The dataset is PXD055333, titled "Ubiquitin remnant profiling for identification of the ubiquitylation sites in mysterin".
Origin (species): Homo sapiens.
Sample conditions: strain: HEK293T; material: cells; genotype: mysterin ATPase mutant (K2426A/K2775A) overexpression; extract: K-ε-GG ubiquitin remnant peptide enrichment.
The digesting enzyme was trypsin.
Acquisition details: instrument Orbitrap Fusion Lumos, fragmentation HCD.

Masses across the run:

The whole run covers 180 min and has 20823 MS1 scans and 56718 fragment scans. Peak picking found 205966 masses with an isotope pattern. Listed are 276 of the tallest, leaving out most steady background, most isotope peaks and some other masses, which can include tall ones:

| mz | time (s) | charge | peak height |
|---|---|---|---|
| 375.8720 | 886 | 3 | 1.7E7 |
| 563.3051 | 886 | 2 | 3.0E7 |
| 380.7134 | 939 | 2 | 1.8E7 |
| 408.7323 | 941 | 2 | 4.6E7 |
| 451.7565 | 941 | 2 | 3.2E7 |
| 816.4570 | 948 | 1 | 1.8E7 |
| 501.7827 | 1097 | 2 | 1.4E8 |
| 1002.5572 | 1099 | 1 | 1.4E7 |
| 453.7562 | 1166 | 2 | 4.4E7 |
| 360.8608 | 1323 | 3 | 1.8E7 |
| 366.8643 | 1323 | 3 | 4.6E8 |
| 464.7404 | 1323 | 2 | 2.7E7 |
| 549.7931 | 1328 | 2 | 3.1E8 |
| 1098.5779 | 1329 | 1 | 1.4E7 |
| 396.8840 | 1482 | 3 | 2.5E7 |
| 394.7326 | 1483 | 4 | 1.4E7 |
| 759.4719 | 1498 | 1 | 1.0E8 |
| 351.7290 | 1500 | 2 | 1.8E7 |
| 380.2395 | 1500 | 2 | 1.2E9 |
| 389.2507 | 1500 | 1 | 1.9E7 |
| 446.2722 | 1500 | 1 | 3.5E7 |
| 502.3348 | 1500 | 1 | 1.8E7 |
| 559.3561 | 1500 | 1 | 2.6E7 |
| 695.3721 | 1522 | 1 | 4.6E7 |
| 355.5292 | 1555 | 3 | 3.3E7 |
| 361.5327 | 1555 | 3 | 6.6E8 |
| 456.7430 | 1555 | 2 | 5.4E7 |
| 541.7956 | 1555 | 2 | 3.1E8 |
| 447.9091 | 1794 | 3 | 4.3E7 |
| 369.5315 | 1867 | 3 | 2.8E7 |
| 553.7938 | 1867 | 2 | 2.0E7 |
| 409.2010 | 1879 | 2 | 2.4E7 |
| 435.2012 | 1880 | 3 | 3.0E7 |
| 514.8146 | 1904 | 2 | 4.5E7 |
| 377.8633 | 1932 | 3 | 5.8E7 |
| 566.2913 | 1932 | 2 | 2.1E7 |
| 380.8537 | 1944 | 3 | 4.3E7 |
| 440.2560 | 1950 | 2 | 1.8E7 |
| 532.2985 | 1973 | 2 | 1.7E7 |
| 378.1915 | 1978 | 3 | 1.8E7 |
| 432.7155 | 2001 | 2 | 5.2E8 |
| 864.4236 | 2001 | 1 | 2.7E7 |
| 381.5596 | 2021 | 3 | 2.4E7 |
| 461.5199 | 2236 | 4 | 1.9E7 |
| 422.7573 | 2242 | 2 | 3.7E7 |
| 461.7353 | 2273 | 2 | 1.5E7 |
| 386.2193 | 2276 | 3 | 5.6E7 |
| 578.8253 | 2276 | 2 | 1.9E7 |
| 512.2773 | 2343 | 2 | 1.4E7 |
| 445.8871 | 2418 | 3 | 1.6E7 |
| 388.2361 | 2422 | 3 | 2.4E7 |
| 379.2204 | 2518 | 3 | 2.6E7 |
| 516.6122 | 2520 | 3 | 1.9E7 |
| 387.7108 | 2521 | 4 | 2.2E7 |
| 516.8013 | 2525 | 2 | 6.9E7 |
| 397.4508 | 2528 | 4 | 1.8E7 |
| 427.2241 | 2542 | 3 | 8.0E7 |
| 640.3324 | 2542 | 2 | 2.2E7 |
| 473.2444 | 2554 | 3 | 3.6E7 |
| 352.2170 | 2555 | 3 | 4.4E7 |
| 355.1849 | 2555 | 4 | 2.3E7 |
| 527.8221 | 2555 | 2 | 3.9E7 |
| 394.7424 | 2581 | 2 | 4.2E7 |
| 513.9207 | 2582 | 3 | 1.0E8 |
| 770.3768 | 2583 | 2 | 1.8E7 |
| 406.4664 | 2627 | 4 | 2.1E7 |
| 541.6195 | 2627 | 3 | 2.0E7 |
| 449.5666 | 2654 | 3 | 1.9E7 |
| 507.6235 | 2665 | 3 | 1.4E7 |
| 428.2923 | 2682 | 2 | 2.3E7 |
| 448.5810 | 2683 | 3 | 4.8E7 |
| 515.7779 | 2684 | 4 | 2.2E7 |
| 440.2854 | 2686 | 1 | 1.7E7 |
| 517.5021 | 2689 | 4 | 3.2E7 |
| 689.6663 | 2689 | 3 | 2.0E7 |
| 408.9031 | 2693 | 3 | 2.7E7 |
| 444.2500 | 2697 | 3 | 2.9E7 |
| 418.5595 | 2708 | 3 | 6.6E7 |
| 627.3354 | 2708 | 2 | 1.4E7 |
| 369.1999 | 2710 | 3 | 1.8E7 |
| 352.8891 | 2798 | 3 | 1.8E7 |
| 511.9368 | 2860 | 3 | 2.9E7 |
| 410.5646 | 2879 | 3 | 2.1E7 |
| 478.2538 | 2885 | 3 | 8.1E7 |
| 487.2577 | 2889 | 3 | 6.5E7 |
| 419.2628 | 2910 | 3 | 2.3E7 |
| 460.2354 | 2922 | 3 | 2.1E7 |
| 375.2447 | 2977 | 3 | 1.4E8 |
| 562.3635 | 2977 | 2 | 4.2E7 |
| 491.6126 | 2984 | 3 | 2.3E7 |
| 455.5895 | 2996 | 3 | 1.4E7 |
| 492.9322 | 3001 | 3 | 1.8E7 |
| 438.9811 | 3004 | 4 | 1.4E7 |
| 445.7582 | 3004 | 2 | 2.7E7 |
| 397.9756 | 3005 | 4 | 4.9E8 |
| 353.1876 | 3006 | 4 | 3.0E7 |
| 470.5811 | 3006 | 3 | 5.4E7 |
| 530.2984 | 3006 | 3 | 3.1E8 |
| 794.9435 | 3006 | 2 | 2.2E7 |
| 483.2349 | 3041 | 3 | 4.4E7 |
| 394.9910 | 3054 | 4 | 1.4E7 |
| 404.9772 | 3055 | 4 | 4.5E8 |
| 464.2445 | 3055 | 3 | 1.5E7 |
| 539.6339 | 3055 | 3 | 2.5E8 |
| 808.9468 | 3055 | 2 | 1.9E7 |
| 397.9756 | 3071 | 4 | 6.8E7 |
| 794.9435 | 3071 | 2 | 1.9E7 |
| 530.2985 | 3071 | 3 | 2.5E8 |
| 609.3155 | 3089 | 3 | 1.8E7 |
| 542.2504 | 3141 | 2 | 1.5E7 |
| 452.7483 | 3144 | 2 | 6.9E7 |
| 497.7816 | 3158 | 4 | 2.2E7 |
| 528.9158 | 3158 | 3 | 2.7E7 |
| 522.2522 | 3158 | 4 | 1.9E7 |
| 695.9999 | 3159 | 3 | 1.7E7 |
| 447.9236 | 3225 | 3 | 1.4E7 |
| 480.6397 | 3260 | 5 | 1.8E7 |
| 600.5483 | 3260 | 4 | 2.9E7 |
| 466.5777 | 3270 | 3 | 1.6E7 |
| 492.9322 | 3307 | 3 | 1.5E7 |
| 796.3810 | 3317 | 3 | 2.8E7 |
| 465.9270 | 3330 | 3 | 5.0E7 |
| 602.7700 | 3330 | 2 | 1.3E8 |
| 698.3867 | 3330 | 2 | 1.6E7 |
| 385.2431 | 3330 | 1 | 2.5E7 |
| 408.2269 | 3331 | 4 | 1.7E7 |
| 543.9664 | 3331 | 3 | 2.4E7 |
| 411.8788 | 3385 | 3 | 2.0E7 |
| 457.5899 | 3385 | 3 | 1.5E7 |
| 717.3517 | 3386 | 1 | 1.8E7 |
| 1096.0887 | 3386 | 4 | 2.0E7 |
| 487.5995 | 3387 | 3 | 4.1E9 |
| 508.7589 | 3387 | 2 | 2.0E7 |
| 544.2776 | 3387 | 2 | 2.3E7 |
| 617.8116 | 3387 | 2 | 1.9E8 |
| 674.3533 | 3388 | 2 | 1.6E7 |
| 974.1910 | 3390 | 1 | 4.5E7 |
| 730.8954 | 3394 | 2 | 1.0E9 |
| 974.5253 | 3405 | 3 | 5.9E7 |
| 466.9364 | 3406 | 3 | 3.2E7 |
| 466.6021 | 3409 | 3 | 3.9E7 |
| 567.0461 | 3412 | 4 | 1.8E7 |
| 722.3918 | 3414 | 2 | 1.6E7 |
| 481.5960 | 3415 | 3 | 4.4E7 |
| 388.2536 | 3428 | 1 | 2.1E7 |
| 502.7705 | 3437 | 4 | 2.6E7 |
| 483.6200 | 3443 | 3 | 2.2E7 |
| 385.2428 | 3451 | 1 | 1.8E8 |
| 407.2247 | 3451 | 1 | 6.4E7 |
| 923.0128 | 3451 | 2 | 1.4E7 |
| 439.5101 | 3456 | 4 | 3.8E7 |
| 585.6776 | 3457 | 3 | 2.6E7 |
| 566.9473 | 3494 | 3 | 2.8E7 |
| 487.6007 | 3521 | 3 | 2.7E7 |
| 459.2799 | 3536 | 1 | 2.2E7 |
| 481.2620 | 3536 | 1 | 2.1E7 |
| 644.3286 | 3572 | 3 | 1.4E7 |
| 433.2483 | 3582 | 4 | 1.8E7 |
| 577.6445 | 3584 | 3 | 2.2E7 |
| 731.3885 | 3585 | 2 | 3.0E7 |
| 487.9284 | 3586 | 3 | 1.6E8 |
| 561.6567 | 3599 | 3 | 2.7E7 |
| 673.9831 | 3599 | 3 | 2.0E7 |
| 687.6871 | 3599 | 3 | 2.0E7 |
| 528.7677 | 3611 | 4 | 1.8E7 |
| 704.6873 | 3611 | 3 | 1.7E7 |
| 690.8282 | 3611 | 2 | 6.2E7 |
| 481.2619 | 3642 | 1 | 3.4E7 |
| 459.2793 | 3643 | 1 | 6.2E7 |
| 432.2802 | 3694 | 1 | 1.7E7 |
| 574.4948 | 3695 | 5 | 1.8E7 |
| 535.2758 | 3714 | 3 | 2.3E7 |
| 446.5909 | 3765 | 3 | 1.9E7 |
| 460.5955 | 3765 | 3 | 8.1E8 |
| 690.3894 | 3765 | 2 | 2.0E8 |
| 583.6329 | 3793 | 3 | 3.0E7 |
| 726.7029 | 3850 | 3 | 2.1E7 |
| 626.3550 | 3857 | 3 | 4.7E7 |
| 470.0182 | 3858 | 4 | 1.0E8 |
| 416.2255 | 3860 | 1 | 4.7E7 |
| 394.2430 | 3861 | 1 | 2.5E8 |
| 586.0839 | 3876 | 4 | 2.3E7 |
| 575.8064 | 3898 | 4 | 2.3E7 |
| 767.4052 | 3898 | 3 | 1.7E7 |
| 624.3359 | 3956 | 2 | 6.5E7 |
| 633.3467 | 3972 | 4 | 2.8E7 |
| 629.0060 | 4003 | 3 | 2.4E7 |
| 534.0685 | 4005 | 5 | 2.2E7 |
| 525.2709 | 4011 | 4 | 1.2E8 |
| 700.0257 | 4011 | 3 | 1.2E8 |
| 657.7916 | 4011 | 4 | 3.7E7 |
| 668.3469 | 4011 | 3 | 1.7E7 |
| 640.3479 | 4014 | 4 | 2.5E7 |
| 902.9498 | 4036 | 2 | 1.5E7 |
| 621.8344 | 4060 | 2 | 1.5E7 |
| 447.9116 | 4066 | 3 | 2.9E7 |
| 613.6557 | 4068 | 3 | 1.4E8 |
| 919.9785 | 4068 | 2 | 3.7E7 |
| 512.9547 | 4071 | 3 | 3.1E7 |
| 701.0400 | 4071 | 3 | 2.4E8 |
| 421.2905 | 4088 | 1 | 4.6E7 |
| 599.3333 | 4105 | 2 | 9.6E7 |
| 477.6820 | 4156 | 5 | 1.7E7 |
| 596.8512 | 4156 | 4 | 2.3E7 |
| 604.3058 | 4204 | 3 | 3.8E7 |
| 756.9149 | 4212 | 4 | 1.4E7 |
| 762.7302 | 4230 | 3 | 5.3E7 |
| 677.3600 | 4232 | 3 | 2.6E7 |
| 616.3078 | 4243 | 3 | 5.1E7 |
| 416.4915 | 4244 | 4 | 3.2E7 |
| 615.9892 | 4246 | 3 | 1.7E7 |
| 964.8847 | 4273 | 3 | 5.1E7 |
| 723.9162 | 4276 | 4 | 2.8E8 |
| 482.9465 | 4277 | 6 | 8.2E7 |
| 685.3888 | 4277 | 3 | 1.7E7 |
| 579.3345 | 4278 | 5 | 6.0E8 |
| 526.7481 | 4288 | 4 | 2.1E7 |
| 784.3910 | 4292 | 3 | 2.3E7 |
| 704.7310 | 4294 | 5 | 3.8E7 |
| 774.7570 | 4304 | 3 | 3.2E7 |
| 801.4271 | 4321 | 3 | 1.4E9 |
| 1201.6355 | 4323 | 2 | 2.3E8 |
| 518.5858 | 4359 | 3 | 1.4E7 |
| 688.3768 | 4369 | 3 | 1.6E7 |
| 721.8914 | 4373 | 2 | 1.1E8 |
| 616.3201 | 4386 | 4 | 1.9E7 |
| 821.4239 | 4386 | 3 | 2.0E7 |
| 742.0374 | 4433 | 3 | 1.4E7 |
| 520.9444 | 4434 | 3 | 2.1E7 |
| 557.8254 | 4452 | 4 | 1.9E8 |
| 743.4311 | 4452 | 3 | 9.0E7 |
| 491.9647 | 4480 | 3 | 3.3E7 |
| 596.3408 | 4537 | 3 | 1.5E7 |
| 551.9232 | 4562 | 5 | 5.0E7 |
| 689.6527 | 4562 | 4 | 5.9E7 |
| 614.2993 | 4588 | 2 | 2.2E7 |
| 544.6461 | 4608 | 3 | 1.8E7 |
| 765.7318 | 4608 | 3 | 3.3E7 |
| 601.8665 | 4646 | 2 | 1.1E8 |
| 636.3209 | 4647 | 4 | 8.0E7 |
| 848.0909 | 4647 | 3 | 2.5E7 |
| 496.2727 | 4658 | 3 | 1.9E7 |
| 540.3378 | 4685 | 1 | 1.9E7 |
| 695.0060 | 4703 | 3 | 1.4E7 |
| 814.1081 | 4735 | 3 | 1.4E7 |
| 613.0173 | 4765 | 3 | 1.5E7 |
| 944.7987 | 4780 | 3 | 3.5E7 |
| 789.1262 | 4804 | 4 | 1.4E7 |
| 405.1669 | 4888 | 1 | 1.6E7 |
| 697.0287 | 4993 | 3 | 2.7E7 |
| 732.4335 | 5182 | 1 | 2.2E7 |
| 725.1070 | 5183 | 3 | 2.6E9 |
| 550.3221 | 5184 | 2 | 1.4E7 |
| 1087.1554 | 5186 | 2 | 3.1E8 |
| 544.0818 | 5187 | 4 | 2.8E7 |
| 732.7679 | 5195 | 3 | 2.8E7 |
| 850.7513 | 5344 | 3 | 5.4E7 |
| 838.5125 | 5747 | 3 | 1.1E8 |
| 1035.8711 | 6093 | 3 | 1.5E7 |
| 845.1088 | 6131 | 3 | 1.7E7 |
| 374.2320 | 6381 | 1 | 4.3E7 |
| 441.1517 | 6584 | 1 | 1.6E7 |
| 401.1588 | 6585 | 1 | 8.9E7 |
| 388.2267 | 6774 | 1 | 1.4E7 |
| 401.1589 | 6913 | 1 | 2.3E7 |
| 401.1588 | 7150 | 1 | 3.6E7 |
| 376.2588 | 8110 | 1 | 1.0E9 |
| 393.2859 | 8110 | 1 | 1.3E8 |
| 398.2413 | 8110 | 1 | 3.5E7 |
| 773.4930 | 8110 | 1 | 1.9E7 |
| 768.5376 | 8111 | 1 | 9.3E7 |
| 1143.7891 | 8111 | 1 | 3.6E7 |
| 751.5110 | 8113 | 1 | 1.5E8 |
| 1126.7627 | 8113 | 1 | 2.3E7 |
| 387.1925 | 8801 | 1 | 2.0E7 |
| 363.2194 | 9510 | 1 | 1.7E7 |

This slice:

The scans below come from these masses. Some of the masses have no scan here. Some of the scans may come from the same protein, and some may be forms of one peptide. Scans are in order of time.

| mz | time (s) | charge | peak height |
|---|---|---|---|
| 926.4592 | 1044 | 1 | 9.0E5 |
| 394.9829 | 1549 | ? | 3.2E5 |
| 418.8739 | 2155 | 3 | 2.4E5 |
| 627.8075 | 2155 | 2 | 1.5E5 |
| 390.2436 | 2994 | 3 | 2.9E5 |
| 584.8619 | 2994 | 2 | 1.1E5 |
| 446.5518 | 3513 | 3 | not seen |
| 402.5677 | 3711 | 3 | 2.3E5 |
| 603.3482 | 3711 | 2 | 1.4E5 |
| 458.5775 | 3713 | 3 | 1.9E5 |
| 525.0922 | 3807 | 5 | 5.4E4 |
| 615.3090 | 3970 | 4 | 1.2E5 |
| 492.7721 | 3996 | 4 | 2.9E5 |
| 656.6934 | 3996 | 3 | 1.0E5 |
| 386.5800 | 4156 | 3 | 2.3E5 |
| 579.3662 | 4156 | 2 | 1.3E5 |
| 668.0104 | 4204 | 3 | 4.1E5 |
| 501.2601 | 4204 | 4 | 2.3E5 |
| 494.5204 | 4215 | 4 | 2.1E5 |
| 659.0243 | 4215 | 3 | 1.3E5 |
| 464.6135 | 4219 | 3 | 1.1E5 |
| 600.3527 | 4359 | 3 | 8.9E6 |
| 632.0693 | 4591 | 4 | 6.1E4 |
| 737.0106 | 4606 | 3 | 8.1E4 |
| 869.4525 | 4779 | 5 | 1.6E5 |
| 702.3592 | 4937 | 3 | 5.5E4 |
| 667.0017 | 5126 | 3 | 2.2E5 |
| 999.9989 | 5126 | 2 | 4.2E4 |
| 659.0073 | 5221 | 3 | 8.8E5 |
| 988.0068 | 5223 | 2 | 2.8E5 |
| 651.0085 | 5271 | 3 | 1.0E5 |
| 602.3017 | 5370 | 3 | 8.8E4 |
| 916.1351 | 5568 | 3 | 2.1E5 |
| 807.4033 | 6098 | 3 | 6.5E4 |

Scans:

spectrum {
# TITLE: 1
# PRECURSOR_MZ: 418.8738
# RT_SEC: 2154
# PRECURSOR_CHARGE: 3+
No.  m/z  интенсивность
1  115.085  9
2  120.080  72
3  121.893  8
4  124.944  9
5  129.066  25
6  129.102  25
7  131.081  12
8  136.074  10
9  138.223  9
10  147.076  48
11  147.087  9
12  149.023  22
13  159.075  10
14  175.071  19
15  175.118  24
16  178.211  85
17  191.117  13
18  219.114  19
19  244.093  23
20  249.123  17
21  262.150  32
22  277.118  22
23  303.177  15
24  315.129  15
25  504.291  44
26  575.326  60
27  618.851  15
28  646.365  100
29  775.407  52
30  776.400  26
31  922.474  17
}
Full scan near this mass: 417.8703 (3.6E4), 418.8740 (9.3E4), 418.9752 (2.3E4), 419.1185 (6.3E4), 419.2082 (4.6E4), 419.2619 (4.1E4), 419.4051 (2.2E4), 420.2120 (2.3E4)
Peak identities: 175.12: y1 | 262.15: y2 | 504.29: y3 | 575.33: y4 | 646.37: y5 | 775.41: y6 | 922.47: y7 | 175.07: b2 | 244.09: b3-18 | 315.13: b4-18 | 147.08: a2 | 131.08: int SA-28 | 159.08: int SA | 191.12: int AF-28 | 219.11: int AF | 249.12: int FE-28 | 277.12: int FE | 120.08: Imm-F
Best match: SSSAFEAAK[GG]SR, 99%
Protein: NEDD4-like E3 ubiquitin-protein ligase WWP1 (WWP1, Q9H0M0)

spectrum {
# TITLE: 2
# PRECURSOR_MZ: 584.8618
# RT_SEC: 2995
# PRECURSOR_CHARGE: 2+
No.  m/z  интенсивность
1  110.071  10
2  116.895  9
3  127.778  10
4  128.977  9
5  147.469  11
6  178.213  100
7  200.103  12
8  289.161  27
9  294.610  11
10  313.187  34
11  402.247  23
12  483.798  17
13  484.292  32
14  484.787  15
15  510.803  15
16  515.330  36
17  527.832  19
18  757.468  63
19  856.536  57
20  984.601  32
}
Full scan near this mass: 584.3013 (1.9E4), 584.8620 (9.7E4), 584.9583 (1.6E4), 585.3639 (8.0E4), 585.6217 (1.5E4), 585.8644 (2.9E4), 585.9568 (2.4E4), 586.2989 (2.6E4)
Peak identities: 289.16: y2 | 402.25: y3 | 515.33: y4 | 757.47: y5 | 856.54: y6 | 984.60: y7 | 313.19: b3 | 484.29: y7-17(2+) | 200.10: int AQ
Best match: LAQVK[GG]LLNR, 99%
Protein: ER membrane protein complex subunit 1 (EMC1, Q8N766)

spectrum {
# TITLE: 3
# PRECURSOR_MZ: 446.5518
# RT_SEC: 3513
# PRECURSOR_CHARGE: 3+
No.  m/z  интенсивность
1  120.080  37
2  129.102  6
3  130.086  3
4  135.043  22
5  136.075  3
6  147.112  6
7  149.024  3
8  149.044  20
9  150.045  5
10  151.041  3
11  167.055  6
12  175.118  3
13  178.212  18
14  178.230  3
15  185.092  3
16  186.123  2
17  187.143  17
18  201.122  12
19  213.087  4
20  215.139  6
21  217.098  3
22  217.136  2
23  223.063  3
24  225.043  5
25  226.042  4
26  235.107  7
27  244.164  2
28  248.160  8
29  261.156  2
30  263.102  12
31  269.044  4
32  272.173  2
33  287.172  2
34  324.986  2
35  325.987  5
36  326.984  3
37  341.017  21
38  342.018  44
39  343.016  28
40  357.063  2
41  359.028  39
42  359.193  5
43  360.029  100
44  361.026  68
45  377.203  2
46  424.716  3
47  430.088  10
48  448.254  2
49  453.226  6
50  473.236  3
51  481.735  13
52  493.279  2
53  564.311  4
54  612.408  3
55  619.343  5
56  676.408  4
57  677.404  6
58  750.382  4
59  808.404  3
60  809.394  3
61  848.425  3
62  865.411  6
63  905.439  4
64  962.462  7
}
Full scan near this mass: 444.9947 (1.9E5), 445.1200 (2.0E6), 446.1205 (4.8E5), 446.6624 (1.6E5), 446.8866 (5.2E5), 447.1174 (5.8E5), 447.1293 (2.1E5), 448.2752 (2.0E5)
Peak identities: 147.11: y1 | 248.16: y2 | 377.20: y3 | 619.34: y4 | 750.38: y5 | 865.41: y6 | 962.46: y7 | 481.74: y7(2+) | 263.10: b2 | 473.24: b4 | 129.10: y1-18 | 130.09: y1-17 | 359.19: y3-18 | 235.11: a2 | 120.08: Imm-F
Best match: FDLPDMK[GG]ETK, 99%
Protein: Interferon-induced, double-stranded RNA-activated protein kinase (EIF2AK2, P19525)

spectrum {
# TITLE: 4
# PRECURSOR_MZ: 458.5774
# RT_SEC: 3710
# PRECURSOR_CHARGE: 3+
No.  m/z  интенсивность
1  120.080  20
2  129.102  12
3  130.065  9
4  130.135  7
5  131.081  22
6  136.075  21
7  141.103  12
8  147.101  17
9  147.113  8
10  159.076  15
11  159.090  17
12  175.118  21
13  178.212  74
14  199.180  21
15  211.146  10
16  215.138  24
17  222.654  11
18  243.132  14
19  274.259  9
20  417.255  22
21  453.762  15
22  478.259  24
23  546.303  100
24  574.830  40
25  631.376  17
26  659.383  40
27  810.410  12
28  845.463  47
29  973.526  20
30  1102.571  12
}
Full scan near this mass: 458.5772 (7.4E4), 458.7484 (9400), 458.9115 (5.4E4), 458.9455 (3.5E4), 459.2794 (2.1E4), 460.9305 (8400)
Peak identities: 175.12: y1 | 417.26: y2 | 546.30: y3 | 659.38: y4 | 845.46: y5 | 973.53: y6 | 1102.57: y7 | 159.08: b2 | 478.26: y6-18(2+) | 810.41: b7-18 | 131.08: a2 | 215.14: int TL | 243.13: int LE | 159.09: Imm-W
Best match: GTLEQWIEK[GG]R, 99%
Protein: Interferon-induced, double-stranded RNA-activated protein kinase (EIF2AK2, P19525)

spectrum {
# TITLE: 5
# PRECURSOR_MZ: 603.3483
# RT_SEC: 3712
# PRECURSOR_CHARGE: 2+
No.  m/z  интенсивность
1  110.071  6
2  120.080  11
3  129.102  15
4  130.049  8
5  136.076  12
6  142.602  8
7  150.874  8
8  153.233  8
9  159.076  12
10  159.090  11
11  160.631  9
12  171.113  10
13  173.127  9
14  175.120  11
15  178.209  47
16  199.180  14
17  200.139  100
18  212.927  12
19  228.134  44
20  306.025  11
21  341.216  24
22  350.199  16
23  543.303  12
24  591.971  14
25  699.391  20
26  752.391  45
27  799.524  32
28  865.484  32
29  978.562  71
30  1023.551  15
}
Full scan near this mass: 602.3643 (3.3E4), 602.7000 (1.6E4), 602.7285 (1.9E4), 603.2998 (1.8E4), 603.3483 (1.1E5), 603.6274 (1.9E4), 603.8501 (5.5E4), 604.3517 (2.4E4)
Peak identities: 752.39: y5 | 865.48: y6 | 978.56: y7 | 228.13: b2 | 341.22: b3 | 129.10: y1-18 | 200.14: a2 | 120.08: Imm-F
Best match: NILIDFTK[GG]K, 90%
Protein: Hexokinase-1 (HK1, P19367)

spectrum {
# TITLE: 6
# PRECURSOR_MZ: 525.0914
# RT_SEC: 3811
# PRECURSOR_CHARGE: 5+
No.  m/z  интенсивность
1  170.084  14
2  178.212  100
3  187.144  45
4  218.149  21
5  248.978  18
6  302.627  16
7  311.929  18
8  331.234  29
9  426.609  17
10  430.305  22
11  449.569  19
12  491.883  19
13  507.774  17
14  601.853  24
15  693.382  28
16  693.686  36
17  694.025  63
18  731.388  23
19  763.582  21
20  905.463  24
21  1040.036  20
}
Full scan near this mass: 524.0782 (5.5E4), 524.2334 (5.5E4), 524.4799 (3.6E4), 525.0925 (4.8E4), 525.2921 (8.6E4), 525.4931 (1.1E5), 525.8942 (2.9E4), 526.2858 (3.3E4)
Peak identities: 218.15: y2 | 331.23: y3 | 430.31: y4 | 601.85: y11(2+) | 507.77: b9(2+) | 905.46: b14(2+) | 1040.04: b17(2+) | 693.69: b17(3+) | 731.39: b18(3+) | 694.03: b17(3+)+i
Best match: ATEKDKVEIYK[GG]SFRPGDIVLAK, 45% or ATEK[GG]DKVEIYKSFRPGDIVLAK, 25% or ATEKDK[GG]VEIYKSFRPGDIVLAK, 20%
The site of the modification is ambiguous.
Protein: Exosome complex component CSL4 (EXOSC1, Q9Y3B2)

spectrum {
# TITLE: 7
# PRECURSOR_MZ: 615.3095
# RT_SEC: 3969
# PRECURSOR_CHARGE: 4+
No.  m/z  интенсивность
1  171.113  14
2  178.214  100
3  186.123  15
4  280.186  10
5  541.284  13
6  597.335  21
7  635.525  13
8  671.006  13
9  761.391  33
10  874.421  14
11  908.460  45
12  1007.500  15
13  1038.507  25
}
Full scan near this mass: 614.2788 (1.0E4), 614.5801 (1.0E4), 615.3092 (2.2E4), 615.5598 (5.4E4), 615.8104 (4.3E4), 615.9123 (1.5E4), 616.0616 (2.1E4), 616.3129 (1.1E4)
Peak identities: 761.39: y6 | 908.46: y7 | 874.42: y14(2+) | 171.11: b2
Best match: VANVIVDHSLQDC[Carbamidomethyl]VFSK[GG]EAGR, 60% or something else, 40%
Protein: MIF4G domain-containing protein (MIF4GD, A9UHW6), if the peptide is right

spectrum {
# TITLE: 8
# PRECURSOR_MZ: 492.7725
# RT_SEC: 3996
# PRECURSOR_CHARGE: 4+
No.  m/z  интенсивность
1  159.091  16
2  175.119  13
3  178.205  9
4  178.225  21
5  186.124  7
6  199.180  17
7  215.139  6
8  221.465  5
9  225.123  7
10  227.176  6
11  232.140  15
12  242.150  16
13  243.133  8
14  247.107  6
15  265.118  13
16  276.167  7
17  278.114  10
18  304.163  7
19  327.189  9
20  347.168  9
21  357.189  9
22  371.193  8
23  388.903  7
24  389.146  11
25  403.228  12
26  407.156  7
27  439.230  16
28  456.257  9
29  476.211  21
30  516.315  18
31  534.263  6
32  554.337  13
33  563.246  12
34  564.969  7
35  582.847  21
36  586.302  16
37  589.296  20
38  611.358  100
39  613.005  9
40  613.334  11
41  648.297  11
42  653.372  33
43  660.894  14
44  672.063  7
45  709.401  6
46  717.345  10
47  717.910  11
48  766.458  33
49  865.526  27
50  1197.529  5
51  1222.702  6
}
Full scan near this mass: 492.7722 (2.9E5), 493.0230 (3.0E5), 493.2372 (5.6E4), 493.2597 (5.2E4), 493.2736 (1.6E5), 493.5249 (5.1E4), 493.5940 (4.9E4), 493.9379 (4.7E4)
Peak identities: 175.12: y1 | 304.16: y2 | 403.23: y3 | 516.32: y4 | 653.37: y5 | 327.19: y5(2+) | 766.46: y6 | 865.53: y7 | 554.34: y8(2+) | 582.85: y9(2+) | 388.90: y9(3+) | 611.36: y10(2+) | 660.89: y11(2+) | 717.91: y12(2+) | 242.15: b2 | 371.19: b3 | 534.26: b4 | 648.30: b5 | 709.40: y12-17(2+) | 225.12: b2-17 | 278.11: int YN | 357.19: int GGK[GG] | 389.15: int EYN-18 | 407.16: int EYN | 456.26: int VGGK[GG]
Best match: LQEYNVGGK[GG]VIHLVER, 99%
Protein: Large proline-rich protein BAG6 (BAG6, P46379)

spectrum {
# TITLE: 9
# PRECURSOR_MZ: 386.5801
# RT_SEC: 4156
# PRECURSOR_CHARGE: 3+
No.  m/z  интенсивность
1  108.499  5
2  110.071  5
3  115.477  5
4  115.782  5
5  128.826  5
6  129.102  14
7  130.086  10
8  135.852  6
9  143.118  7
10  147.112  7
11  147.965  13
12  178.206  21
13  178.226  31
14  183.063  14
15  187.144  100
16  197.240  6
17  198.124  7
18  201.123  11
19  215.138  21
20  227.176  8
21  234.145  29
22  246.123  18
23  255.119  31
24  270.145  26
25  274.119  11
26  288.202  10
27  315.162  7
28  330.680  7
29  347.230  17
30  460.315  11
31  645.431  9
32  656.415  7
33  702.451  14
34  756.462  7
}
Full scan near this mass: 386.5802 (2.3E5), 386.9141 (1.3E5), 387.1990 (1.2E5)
Peak identities: 147.11: y1 | 234.15: y2 | 347.23: y3 | 460.32: y4 | 702.45: y5 | 215.14: b2 | 129.10: y1-18 | 130.09: y1-17 | 187.14: a2 | 201.12: int LS | 227.18: int LL
Best match: TLLQK[GG]LLSK, 99%
Protein: Interferon-induced, double-stranded RNA-activated protein kinase (EIF2AK2, P19525)

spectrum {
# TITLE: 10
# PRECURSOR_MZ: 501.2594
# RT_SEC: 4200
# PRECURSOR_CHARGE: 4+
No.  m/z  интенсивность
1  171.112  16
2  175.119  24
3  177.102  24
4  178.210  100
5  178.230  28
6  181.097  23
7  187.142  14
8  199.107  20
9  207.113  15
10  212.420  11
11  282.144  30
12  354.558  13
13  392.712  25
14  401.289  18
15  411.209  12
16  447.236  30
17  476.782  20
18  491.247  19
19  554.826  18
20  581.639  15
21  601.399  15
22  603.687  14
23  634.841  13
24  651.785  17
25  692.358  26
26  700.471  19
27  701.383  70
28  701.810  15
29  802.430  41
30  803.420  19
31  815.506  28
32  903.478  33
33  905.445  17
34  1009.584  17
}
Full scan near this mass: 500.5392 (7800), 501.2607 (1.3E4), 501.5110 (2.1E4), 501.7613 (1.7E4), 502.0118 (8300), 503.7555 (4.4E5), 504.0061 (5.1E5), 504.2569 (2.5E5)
Peak identities: 175.12: y1 | 401.29: y3 | 601.40: y5 | 700.47: y6 | 815.51: y7 | 476.78: y8(2+) | 1009.58: y9 | 554.83: y10(2+) | 634.84: y11(2+) | 692.36: y12(2+) | 447.24: b3 | 651.79: b11(2+) | 905.45: b16-18(2+) | 177.10: a2
Best match: GFK[GG]ATDC[Carbamidomethyl]VGHDVVTLLR, 99%
Protein: Hexokinase-1 (HK1, P19367)

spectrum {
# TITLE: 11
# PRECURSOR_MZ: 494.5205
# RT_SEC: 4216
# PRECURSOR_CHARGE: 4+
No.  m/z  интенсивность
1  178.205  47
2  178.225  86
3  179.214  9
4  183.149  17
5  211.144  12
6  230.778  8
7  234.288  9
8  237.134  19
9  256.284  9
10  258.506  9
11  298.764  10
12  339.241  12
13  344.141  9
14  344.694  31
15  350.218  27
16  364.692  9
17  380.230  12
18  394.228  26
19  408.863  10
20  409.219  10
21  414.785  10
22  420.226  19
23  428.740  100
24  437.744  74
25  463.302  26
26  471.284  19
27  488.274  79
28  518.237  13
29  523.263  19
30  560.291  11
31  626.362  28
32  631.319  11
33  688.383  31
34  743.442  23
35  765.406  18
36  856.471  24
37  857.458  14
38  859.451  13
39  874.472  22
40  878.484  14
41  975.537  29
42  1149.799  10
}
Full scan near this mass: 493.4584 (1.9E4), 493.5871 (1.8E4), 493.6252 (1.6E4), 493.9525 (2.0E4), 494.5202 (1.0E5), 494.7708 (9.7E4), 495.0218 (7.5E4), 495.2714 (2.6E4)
Peak identities: 409.22: y3 | 523.26: y4 | 765.41: y5 | 878.48: y6 | 975.54: y7 | 488.27: y7(2+) | 237.13: b2 | 350.22: b3 | 463.30: b4 | 626.36: b5
Best match: VHILYVGSMPLK[GG]NSFR, 99%
Protein: Exosome complex component CSL4 (EXOSC1, Q9Y3B2)

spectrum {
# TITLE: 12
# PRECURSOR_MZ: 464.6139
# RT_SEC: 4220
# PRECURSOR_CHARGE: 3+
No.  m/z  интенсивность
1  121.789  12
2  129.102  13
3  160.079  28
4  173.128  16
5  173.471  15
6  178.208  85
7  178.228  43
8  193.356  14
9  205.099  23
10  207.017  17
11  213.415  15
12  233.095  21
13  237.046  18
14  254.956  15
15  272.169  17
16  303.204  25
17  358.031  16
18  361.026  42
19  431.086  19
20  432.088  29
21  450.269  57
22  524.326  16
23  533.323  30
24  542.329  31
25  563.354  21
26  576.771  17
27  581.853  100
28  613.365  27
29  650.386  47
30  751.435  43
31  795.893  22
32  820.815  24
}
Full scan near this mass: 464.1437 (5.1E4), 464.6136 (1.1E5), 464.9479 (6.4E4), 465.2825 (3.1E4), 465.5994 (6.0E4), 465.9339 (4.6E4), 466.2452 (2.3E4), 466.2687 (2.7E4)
Peak identities: 303.20: y3 | 450.27: y4 | 563.35: y5 | 650.39: y6 | 751.44: y7 | 542.33: b4 | 129.10: y1-18
Best match: LK[GG]SVVTSIFGVK, 99%
Protein: Isoleucine--tRNA ligase, cytoplasmic (IARS1, P41252)

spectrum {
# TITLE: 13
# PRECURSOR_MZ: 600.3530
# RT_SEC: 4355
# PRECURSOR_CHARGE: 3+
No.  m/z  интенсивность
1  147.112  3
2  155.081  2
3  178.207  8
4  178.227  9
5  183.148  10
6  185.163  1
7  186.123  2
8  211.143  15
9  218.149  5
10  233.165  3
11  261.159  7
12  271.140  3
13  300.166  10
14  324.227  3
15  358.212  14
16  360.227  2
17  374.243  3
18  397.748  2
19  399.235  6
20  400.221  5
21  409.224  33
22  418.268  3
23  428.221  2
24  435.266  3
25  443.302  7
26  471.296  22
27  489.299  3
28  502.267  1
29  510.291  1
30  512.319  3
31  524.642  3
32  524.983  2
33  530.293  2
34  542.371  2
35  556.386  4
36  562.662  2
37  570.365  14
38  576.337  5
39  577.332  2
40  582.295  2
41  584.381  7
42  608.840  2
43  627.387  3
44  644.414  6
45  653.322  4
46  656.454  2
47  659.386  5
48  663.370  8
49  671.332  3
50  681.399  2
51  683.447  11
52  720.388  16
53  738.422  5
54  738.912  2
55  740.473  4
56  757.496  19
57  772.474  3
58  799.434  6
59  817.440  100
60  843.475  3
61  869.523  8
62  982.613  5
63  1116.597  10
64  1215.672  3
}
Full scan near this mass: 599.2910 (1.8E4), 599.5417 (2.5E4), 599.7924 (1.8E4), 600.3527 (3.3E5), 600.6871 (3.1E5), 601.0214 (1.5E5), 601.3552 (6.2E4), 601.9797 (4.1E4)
Peak identities: none made
Best match: unidentified

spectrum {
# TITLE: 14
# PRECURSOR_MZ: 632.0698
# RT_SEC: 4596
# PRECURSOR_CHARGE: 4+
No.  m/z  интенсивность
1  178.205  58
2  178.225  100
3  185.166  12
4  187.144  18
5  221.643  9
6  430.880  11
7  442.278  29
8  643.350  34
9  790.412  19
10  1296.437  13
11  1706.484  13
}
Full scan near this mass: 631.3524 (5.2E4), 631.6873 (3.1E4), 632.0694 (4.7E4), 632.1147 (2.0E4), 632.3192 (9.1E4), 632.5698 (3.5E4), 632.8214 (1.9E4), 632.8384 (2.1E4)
Peak identities: 442.28: y4 | 221.64: y4(2+) | 643.35: y6 | 790.41: y7
Best match: TGASFQK[GG]AQQEFAAGVFSNPAVR, 60% or something else, 40%
Protein: Secretory carrier-associated membrane protein 3 (SCAMP3, O14828), if the peptide is right

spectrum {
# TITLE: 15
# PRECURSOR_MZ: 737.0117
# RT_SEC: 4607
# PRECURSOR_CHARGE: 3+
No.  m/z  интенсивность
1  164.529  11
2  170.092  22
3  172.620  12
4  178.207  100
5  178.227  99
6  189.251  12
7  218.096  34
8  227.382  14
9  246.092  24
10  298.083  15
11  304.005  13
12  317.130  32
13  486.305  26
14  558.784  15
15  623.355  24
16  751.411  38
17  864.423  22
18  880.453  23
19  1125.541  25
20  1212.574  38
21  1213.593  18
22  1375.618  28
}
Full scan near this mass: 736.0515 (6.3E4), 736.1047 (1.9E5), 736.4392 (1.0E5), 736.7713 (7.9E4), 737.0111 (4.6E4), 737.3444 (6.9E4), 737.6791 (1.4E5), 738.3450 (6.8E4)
Peak identities: 623.36: y5 | 751.41: y6 | 880.45: y7 | 1125.54: y9 | 1212.57: y10 | 246.09: b2 | 317.13: b3 | 864.42: y13-18(2+) | 218.10: a2
Best match: NMAFQK[GG]YSNMEQSLFTR, 99%
Protein: RNA helicase aquarius (AQR, O60306)

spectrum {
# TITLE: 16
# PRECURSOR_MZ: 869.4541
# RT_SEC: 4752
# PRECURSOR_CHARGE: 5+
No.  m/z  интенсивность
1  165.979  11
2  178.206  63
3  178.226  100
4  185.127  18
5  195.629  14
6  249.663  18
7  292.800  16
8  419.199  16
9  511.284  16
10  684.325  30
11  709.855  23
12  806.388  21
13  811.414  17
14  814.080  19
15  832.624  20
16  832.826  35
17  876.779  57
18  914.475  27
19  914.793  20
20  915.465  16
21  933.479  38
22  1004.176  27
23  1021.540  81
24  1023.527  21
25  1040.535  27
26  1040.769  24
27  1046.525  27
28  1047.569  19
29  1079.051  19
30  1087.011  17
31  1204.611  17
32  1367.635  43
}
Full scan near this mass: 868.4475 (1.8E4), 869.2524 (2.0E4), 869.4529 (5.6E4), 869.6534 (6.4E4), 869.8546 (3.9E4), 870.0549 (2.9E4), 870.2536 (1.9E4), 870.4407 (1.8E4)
Peak identities: none made
Best match: unknown

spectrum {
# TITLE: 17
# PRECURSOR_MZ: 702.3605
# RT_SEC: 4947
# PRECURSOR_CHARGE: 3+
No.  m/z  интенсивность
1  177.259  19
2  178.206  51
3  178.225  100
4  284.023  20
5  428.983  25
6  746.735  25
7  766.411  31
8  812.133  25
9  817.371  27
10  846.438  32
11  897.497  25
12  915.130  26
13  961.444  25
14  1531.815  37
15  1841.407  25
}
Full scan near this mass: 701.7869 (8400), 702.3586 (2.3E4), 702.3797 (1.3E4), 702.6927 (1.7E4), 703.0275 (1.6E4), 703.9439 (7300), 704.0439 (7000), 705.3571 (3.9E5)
Peak identities: 1531.82: y13 | 766.41: y13(2+) | 846.44: y14(2+)
Best match: RQEC[Carbamidomethyl]ETK[GG]IAQEIASLSK, 40% or RQEC[Carbamidomethyl]ETKIAQEIASLSK[GG], 20% or something else, 40%
The site of the modification is ambiguous.
Protein: RalA-binding protein 1 (RALBP1, Q15311), if the peptide is right

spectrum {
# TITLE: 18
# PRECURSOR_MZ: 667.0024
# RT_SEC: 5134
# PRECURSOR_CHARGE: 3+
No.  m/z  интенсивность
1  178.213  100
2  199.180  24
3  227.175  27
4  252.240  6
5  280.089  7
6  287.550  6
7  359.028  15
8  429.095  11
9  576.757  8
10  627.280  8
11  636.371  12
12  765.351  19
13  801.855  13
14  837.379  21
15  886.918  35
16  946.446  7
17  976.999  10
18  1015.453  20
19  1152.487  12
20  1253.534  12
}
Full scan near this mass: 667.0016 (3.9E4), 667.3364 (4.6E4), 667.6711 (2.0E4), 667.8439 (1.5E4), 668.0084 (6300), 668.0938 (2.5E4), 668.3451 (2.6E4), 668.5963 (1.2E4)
Peak identities: 765.35: y5 | 1015.45: y7 | 1152.49: y8 | 576.76: y8(2+) | 1253.53: y9 | 627.28: y9(2+) | 801.86: y12(2+) | 837.38: y13(2+) | 886.92: y14(2+) | 227.18: b2 | 199.18: a2
Best match: LLVATTFTHSYPFC[Carbamidomethyl]WR, 90%
Protein: Isoleucine--tRNA ligase, cytoplasmic (IARS1, P41252)

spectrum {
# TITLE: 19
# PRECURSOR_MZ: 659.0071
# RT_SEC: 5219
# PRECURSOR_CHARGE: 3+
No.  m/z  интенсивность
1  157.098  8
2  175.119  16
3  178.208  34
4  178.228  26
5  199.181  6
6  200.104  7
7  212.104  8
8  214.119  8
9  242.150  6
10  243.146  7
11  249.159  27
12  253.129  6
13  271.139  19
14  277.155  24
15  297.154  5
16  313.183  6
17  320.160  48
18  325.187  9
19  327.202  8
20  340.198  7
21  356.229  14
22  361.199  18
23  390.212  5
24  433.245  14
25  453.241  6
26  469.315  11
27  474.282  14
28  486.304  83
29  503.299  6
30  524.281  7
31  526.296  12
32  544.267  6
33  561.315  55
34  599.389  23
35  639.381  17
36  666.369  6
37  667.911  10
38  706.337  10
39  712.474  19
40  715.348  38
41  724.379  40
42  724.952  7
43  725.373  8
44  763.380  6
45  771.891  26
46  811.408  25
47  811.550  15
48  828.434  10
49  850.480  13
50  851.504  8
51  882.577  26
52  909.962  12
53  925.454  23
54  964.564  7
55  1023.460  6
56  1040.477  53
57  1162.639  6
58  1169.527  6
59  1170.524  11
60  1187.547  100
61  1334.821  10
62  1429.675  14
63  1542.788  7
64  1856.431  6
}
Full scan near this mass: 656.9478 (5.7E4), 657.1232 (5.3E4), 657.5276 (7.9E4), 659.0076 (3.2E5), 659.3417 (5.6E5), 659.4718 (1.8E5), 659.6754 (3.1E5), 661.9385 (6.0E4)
Peak identities: 175.12: y1 | 361.20: y2 | 474.28: y3 | 561.32: y4 | 724.38: y5 | 811.41: y6 | 925.45: y7 | 1040.48: y8 | 1187.55: y9 | 1429.68: y10 | 715.35: y10(2+) | 771.89: y11(2+) | 828.43: y12(2+) | 909.96: y13(2+) | 157.10: b2 | 320.16: b3 | 433.25: b4 | 1023.46: y8-17 | 1169.53: y9-18 | 1170.52: y9-17 | 706.34: y10-18(2+) | 763.38: y11-17(2+) | 249.16: int YL-28 | 277.16: int YL | 356.23: int LK[GG] | 390.21: int K[GG]F | 469.32: int LLK[GG] | 503.30: int LK[GG]F
Best match: GVYLLK[GG]FDNSYSLWR, 99%
Protein: Golgi resident protein GCP60 (ACBD3, Q9H3P7)

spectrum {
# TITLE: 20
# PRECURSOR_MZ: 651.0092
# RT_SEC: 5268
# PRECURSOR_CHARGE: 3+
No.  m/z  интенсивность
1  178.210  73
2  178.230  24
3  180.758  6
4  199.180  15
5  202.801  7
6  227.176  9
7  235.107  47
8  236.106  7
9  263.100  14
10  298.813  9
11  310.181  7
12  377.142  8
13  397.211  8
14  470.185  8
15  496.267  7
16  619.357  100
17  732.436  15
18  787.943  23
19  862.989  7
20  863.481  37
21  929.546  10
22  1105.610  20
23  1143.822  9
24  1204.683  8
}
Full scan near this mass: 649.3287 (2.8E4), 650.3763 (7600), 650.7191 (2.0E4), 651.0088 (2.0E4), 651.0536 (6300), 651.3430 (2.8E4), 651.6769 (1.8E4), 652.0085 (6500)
Peak identities: 619.36: y5 | 310.18: y5(2+) | 732.44: y6 | 863.48: y7 | 1105.61: y8 | 1204.68: y9 | 787.94: y13(2+) | 263.10: b2 | 377.14: b3 | 235.11: a2
Best match: DFNPTATVK[GG]MLPTFVR, 90%
Protein: Hexokinase-1 (HK1, P19367)

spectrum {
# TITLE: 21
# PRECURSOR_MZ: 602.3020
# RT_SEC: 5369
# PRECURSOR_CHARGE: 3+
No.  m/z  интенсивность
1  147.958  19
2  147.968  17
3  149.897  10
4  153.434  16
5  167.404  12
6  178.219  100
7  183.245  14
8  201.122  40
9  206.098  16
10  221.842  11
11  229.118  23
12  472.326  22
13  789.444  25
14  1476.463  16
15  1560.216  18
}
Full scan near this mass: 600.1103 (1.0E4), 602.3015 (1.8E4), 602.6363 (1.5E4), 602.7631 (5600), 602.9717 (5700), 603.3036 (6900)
Peak identities: 472.33: y4 | 789.44: y6 | 229.12: b2 | 201.12: a2
Best match: DLAEESEK[GG]WMAIIR, 60% or something else, 40%
Protein: Protein KHNYN (KHNYN, O15037), if the peptide is right

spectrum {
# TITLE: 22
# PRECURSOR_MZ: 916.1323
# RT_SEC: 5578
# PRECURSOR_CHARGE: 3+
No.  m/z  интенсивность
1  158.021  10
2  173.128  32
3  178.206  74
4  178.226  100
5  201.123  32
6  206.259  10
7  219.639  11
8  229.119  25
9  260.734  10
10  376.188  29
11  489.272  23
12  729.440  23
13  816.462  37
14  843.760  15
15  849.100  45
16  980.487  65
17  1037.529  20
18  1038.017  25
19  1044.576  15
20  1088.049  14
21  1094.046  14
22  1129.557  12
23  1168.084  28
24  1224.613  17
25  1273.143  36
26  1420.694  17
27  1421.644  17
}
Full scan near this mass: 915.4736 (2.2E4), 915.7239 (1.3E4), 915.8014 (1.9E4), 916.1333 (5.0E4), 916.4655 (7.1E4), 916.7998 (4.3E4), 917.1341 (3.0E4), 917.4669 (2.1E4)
Peak identities: none made
Best match: unknown

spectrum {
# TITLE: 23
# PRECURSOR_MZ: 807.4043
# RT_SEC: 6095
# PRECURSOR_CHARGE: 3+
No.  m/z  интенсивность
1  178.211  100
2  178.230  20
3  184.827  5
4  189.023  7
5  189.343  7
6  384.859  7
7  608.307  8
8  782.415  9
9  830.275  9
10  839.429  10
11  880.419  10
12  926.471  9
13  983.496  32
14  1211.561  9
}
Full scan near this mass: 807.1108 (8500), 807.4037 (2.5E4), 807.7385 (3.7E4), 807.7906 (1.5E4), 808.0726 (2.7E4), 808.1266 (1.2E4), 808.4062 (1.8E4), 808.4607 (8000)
Peak identities: 782.42: y7 | 839.43: y8 | 926.47: y9 | 983.50: y10 | 1211.56: b9
Best match: FGMDFK[GG]EIELIGSGGFGQVFK, 90%
Protein: Interferon-induced, double-stranded RNA-activated protein kinase (EIF2AK2, P19525)

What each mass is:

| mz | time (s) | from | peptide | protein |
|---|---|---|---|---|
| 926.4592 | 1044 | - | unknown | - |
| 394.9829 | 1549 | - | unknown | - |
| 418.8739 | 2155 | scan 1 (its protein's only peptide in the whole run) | SSSAFEAAK[GG]SR | WWP1 (rests on one peptide) |
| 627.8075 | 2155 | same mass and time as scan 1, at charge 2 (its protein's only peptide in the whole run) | SSSAFEAAK[GG]SR | WWP1 (rests on one peptide) |
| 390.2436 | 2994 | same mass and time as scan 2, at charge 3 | LAQVK[GG]LLNR | EMC1 |
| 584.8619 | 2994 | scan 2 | LAQVK[GG]LLNR | EMC1 |
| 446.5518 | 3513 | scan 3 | FDLPDMK[GG]ETK | EIF2AK2 |
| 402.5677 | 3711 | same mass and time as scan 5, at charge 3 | NILIDFTK[GG]K | HK1 |
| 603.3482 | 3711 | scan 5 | NILIDFTK[GG]K | HK1 |
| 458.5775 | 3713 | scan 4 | GTLEQWIEK[GG]R | EIF2AK2 |
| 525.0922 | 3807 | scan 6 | ATEKDKVEIYK[GG]SFRPGDIVLAK (site uncertain) | EXOSC1 |
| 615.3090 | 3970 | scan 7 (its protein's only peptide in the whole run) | VANVIVDHSLQDC[Carbamidomethyl]VFSK[GG]EAGR (uncertain) | MIF4GD, if the peptide is right (rests on one peptide) |
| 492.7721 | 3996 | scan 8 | LQEYNVGGK[GG]VIHLVER | BAG6 |
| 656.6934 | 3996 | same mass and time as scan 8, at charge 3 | LQEYNVGGK[GG]VIHLVER | BAG6 |
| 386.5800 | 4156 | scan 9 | TLLQK[GG]LLSK | EIF2AK2 |
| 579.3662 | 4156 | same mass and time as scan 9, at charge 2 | TLLQK[GG]LLSK | EIF2AK2 |
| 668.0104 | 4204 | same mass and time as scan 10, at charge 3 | GFK[GG]ATDC[Carbamidomethyl]VGHDVVTLLR | HK1 |
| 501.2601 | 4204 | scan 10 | GFK[GG]ATDC[Carbamidomethyl]VGHDVVTLLR | HK1 |
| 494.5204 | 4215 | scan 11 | VHILYVGSMPLK[GG]NSFR | EXOSC1 |
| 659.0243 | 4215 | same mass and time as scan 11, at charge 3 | VHILYVGSMPLK[GG]NSFR | EXOSC1 |
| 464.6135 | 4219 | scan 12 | LK[GG]SVVTSIFGVK | IARS1 |
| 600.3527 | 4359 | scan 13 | unknown | - |
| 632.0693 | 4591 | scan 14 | TGASFQK[GG]AQQEFAAGVFSNPAVR (uncertain) | SCAMP3, if the peptide is right |
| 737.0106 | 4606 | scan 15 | NMAFQK[GG]YSNMEQSLFTR | AQR |
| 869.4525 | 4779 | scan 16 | unknown | - |
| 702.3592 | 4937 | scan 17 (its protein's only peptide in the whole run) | RQEC[Carbamidomethyl]ETK[GG]IAQEIASLSK (only a guess) | RALBP1, if the peptide is right (rests on one peptide) |
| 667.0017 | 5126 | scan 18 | LLVATTFTHSYPFC[Carbamidomethyl]WR | IARS1 |
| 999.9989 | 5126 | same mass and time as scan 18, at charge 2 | LLVATTFTHSYPFC[Carbamidomethyl]WR | IARS1 |
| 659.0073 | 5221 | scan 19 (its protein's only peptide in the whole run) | GVYLLK[GG]FDNSYSLWR | ACBD3 (rests on one peptide) |
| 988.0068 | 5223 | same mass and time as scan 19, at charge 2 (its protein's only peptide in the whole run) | GVYLLK[GG]FDNSYSLWR | ACBD3 (rests on one peptide) |
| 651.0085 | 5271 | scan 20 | DFNPTATVK[GG]MLPTFVR | HK1 |
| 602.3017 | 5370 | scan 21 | DLAEESEK[GG]WMAIIR (uncertain) | KHNYN, if the peptide is right |
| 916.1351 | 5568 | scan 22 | unknown | - |
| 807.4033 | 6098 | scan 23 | FGMDFK[GG]EIELIGSGGFGQVFK | EIF2AK2 |

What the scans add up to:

- Scans 3, 4, 9 and 23: 4 peptides of Interferon-induced, double-stranded RNA-activated protein kinase (EIF2AK2, P19525). These scans cover residues 247-256, 263-283, 372-381 and 513-521 of its 551 residues.
- Scans 5, 10 and 20: 3 peptides of Hexokinase-1 (HK1, P19367). These scans cover residues 54-69, 622-638 and 756-764 of its 917 residues.
- Scans 6 and 11: 2 peptides of Exosome complex component CSL4 (EXOSC1, Q9Y3B2). These scans cover residues 85-100 and 110-131 of its 195 residues.
- Scans 12 and 18: 2 peptides of Isoleucine--tRNA ligase, cytoplasmic (IARS1, P41252). These scans cover residues 387-402 and 1114-1125 of its 1262 residues.